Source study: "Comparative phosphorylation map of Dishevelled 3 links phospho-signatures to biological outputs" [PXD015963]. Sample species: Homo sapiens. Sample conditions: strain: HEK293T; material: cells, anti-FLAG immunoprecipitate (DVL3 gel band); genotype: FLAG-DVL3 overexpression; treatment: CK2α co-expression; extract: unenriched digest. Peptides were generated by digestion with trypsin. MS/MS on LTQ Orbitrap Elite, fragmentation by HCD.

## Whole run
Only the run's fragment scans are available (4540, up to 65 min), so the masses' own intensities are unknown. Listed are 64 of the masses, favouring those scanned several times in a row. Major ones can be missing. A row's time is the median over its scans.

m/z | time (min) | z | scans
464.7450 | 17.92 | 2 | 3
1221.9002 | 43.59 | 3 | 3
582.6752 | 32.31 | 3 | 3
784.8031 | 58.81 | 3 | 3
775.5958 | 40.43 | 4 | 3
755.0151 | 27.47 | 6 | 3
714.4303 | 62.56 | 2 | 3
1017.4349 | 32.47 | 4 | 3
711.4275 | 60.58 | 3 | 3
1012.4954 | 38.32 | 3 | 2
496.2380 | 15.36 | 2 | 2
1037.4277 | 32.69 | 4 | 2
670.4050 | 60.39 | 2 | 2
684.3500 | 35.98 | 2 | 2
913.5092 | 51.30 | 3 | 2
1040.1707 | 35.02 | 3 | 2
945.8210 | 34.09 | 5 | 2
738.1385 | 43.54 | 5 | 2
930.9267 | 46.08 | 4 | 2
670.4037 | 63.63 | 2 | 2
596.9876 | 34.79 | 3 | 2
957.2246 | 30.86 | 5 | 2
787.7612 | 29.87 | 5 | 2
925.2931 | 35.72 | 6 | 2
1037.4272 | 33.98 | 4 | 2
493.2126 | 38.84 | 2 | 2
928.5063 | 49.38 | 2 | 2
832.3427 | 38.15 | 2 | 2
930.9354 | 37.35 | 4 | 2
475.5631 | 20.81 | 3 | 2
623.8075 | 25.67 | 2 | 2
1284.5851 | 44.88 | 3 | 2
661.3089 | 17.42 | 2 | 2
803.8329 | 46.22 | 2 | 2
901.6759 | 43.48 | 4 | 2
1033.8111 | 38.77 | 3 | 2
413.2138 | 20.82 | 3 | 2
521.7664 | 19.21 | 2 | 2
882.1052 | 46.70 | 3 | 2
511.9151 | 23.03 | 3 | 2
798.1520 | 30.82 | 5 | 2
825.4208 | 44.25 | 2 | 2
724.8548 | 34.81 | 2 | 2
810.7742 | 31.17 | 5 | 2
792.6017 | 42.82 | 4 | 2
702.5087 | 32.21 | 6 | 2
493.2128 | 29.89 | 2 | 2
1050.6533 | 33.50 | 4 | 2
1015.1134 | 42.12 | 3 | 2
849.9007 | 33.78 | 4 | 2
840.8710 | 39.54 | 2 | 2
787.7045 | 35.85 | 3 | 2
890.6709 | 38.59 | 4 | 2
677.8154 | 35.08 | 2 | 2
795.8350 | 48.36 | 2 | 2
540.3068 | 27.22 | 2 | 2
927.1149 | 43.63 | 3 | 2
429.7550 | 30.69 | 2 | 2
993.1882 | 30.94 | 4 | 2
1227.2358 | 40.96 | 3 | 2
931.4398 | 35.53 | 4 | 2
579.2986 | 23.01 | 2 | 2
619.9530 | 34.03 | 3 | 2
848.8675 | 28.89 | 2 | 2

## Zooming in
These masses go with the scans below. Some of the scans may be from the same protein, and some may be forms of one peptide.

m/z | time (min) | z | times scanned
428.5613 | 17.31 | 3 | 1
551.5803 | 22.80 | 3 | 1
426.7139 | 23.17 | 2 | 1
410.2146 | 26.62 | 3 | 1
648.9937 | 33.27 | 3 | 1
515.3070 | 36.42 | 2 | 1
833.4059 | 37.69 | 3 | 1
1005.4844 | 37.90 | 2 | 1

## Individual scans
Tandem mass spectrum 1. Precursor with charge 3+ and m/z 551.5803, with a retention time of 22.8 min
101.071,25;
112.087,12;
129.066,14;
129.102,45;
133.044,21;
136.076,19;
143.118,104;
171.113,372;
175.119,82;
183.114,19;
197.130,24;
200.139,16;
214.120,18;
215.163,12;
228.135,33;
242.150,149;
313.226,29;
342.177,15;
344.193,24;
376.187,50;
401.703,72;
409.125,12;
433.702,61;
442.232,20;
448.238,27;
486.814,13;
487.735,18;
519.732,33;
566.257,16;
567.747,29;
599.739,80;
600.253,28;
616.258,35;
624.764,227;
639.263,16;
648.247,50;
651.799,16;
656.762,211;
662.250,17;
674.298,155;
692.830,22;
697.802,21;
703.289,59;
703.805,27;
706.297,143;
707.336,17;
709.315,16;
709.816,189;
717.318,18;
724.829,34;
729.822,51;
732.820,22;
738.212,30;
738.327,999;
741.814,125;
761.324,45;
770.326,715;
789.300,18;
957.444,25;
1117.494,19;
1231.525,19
Proposed sequence: IGAVNC(cam)GDDRM(ox)LC(cam)R - 99%
Marked peaks: internal GA-CO (101.071) | imm(R-NH3) (112.087) | internal GA (129.066) | imm(C(cam)) (133.044) | a2 (143.118) | b2 (171.113) | y1 (175.119) | internal VN (214.120) | internal GAV (228.135) | b3 (242.150) | internal GAVN (342.177) | y5^2 (376.187) | y6-CH4SO^2 (401.703) | y6^2 (433.702) | y3 (448.238) | y9-CH4SO^2 (567.747) | y9^2 (599.739) | y10-CH4SO^2 (624.764) | y10-NH3^2 (648.247) | y10^2 (656.762) | y11-CH4SO^2 (674.298) | y11^2 (706.297) | y12-CH4SO^2 (709.816) | y13-CH4SO^2 (738.327) | y12^2 (741.814) | y13-H2O^2 (761.324) | y13^2 (770.326)

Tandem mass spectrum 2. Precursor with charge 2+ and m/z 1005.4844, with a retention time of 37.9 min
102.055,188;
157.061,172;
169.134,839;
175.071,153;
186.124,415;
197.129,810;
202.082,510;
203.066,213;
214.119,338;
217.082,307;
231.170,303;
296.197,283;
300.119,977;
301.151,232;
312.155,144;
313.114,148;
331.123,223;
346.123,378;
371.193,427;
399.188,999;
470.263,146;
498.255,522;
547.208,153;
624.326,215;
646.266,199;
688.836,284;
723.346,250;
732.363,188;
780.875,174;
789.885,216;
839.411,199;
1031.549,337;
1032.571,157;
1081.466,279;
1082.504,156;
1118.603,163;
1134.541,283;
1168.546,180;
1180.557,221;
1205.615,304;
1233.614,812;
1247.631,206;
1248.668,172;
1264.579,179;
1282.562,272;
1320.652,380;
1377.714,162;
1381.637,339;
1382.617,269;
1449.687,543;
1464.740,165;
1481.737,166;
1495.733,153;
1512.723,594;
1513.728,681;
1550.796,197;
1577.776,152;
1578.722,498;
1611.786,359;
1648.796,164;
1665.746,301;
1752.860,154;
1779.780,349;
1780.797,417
Proposed sequence: SDPVVSYRETVSEESNVL - 99%
Marked peaks: imm(E) (102.055) | a2 (175.071) | b2 (203.066) | y2 (231.170) | internal PVV (296.197) | b3 (300.119) | internal SNV (301.151) | internal DPV (312.155) | internal ESN-H2O (313.114) | internal ESN (331.123) | internal SEE (346.123) | a4 (371.193) | b4 (399.188) | a5 (470.263) | b5 (498.255) | b10 (1134.541) | a11 (1205.615) | b11 (1233.614) | b12 (1320.652) | b13 (1449.687) | y13 (1512.723) | y13 iso1 (1513.728) | b14 (1578.722) | y14 (1611.786) | b15 (1665.746)

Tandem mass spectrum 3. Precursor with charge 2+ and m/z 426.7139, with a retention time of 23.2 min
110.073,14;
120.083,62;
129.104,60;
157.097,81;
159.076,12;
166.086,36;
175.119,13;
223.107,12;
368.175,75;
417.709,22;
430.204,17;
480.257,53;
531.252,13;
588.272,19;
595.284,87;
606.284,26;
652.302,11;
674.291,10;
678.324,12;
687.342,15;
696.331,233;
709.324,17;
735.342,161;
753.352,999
Proposed sequence: VGTDRTGF - 99%
Marked peaks: imm(F) (120.083) | a2 (129.104) | b2 (157.097) | internal GT (159.076) | y1 (166.086) | y2 (223.107) | y7-H2O^2 (368.175) | precursor-H2O^2 (417.709) | internal GTDR (430.204) | y4 (480.257) | y5 (595.284) | y6-H2O (678.324) | b7 (687.342) | y6 (696.331) | y7-H2O (735.342) | y7 (753.352)

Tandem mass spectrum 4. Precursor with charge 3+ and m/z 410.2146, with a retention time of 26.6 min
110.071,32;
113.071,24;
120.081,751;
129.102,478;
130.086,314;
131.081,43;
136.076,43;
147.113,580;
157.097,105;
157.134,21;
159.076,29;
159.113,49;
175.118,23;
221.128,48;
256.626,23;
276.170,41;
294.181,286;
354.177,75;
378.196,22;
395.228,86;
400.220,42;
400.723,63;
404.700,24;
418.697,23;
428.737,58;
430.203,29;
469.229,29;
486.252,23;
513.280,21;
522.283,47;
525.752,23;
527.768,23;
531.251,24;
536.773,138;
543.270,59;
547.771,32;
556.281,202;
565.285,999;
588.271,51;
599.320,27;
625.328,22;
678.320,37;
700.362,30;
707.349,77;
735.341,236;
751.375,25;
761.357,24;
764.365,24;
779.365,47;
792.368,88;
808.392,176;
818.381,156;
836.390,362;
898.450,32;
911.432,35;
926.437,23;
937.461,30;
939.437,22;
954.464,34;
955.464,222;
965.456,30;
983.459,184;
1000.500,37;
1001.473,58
Proposed sequence: VGTDRTGFTFK - 99%
Marked peaks: imm(F) (120.081) | a2 (129.102) | y1-NH3 (130.086) | internal GT-CO (131.081) | y1 (147.113) | b2 (157.097) | internal GT (159.076) | b5-NH3^2 (256.626) | y2-H2O (276.170) | y2 (294.181) | y3 (395.228) | y7^2 (428.737) | internal GTDR (430.203) | y8^2 (486.252) | y9-H2O^2 (527.768) | y9^2 (536.773) | y10-H2O^2 (556.281) | y10^2 (565.285) | y5 (599.320) | y6 (700.362) | y8-NH3 (954.464)

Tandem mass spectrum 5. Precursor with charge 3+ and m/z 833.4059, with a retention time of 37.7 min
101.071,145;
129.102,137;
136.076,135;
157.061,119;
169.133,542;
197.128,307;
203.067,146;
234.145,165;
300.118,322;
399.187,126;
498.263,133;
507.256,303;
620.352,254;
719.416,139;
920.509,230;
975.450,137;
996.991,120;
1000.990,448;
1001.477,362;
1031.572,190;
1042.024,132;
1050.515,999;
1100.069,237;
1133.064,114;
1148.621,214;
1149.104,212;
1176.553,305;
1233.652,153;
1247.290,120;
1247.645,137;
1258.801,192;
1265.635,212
Compared with scan 2, this peptide measures about 488.24 Da heavier. Recurring here: scan 2's b2, b3, b4 and b5. Shifted by that mass: scan 2's y2 to 719.416 (y6 here).
Proposed sequence: SDPVVSYRETVSEESNVLC(cam)LSK - 90%
Marked peaks: y1-H2O (129.102) | imm(Y) (136.076) | internal PV-CO (169.133) | internal PV (197.128) | b2 (203.067) | y2 (234.145) | b3 (300.118) | b4 (399.187) | b5 (498.263) | y4 (507.256) | y5 (620.352) | y6 (719.416) | y17^2 (1000.990) | y18-NH3^2 (1042.024) | y18^2 (1050.515) | y19^2 (1100.069) | b21^2 (1176.553)

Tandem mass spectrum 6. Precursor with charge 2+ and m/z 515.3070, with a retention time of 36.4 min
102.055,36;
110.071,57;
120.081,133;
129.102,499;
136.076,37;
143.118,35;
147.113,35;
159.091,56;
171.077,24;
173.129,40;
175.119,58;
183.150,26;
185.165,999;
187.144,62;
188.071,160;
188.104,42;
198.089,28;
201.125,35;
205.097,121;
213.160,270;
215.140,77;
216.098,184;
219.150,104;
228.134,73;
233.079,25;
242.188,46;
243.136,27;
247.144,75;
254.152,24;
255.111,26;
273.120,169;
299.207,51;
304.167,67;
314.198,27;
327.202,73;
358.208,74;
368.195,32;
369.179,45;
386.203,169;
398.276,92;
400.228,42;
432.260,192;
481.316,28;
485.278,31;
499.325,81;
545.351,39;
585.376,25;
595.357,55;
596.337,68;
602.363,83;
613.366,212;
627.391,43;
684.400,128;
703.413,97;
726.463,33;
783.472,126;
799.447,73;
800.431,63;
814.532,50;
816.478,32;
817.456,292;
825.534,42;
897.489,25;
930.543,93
Proposed sequence: VINTGIKVW - 99%
Marked peaks: imm(W) (159.091) | a2 (185.165) | internal NT-CO (188.104) | internal NT-H2O (198.089) | y1 (205.097) | b2 (213.160) | internal NT (216.098) | internal IN (228.134) | internal IK (242.188) | internal NTG-H2O (255.111) | internal NTG (273.120) | a3 (299.207) | y2 (304.167) | b3 (327.202) | internal INTG (386.203) | internal GIKV (398.276) | y7-H2O^2 (400.228) | y3 (432.260) | b5 (485.278) | y4 (545.351) | y5 (602.363) | y6 (703.413) | b7 (726.463) | y7-H2O (799.447) | y7-NH3 (800.431) | y7 (817.456) | y8 (930.543)

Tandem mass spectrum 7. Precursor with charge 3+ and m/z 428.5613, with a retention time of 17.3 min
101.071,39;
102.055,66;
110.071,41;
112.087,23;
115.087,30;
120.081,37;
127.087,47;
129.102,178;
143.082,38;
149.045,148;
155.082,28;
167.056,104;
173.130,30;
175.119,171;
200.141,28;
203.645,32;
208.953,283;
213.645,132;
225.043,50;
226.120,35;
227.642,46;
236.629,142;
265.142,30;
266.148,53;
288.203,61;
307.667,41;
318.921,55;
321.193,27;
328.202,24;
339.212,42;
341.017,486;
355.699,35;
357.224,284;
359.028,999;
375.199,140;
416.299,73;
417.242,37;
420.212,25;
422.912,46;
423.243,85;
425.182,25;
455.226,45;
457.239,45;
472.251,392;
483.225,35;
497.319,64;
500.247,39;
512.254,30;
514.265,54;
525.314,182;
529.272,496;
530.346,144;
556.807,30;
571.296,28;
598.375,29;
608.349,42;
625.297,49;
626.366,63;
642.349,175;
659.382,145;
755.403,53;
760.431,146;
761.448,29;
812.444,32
Proposed sequence: AAKGEGQLGPAER - 99%
Marked peaks: imm(Q) (101.071) | imm(E) (102.055) | imm(R-NH3) (112.087) | a2 (115.087) | b3-H2O^2 (127.087) | b2 (143.082) | y1 (175.119) | internal GPA (226.120) | y4^2 (236.629) | y5^2 (265.142) | b4 (328.202) | y3 (375.199) | y4-NH3 (455.226) | b5 (457.239) | y4 (472.251) | b6 (514.265) | y5 (529.272) | y11^2 (571.296) | b7-NH3 (625.297) | y6 (642.349) | b8 (755.403)

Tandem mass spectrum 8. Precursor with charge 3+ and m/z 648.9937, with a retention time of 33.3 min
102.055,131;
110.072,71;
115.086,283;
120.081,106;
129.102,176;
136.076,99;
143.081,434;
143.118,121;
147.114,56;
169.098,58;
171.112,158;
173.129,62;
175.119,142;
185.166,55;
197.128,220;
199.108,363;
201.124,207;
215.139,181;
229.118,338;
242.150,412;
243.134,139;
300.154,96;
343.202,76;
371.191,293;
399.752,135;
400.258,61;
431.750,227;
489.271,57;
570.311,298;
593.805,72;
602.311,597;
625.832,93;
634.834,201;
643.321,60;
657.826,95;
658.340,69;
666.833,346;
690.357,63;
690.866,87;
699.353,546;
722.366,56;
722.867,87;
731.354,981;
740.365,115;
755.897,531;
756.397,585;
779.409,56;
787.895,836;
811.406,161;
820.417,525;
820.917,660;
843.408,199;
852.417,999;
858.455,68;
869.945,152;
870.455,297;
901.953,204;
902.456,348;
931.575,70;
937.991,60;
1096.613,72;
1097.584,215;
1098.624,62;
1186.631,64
Proposed sequence: AAVELEEPEDARIM(ox)LSR - 99%
Marked peaks: imm(E) (102.055) | a2 (115.086) | b2 (143.081) | internal AV-CO (143.118) | internal AV (171.112) | internal LS-CO (173.129) | y1 (175.119) | internal LS (201.124) | internal EL-CO (215.139) | internal VE (229.118) | b3 (242.150) | internal EL (243.134) | internal AVE (300.154) | b4 (371.191) | y7-CH4SO^2 (399.752) | y7^2 (431.750) | y10-CH4SO^2 (570.311) | y10^2 (602.311) | y11-CH4SO^2 (634.834) | precursor-NH3^3 (643.321) | y11-H2O^2 (657.826) | y11^2 (666.833) | y12-CH4SO^2 (699.353) | y12^2 (731.354) | y13-CH4SO^2 (755.897) | y13-CH4SO^2 iso1 (756.397) | y13^2 (787.895) | y14-CH4SO^2 (820.417) | y14-CH4SO^2 iso1 (820.917) | y14-H2O^2 (843.408) | y14^2 (852.417) | y15^2 (901.953) | y15^2 iso1 (902.456)

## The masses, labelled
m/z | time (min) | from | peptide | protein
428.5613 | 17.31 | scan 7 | AAKGEGQLGPAER | EEF2
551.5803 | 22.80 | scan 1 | IGAVNC(cam)GDDRM(ox)LC(cam)R | DNAJC10
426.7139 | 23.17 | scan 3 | VGTDRTGF | MCM5
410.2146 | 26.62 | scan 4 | VGTDRTGFTFK | MCM5
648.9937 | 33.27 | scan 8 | AAVELEEPEDARIM(ox)LSR | PRPF6
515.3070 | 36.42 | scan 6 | VINTGIKVW | NSUN2
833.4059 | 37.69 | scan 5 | SDPVVSYRETVSEESNVLC(cam)LSK | EEF2
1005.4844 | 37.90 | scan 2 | SDPVVSYRETVSEESNVL | EEF2

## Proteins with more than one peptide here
- Scans 2, 5 and 7: 3 peptides of Elongation factor 2 (EEF2, P13639). These scans cover residues 237-249 and 573-594 of its 858 residues.
- Scans 3 and 4: 2 peptides of DNA replication licensing factor MCM5 (MCM5, P33992). These scans cover residues 44-54 of its 734 residues.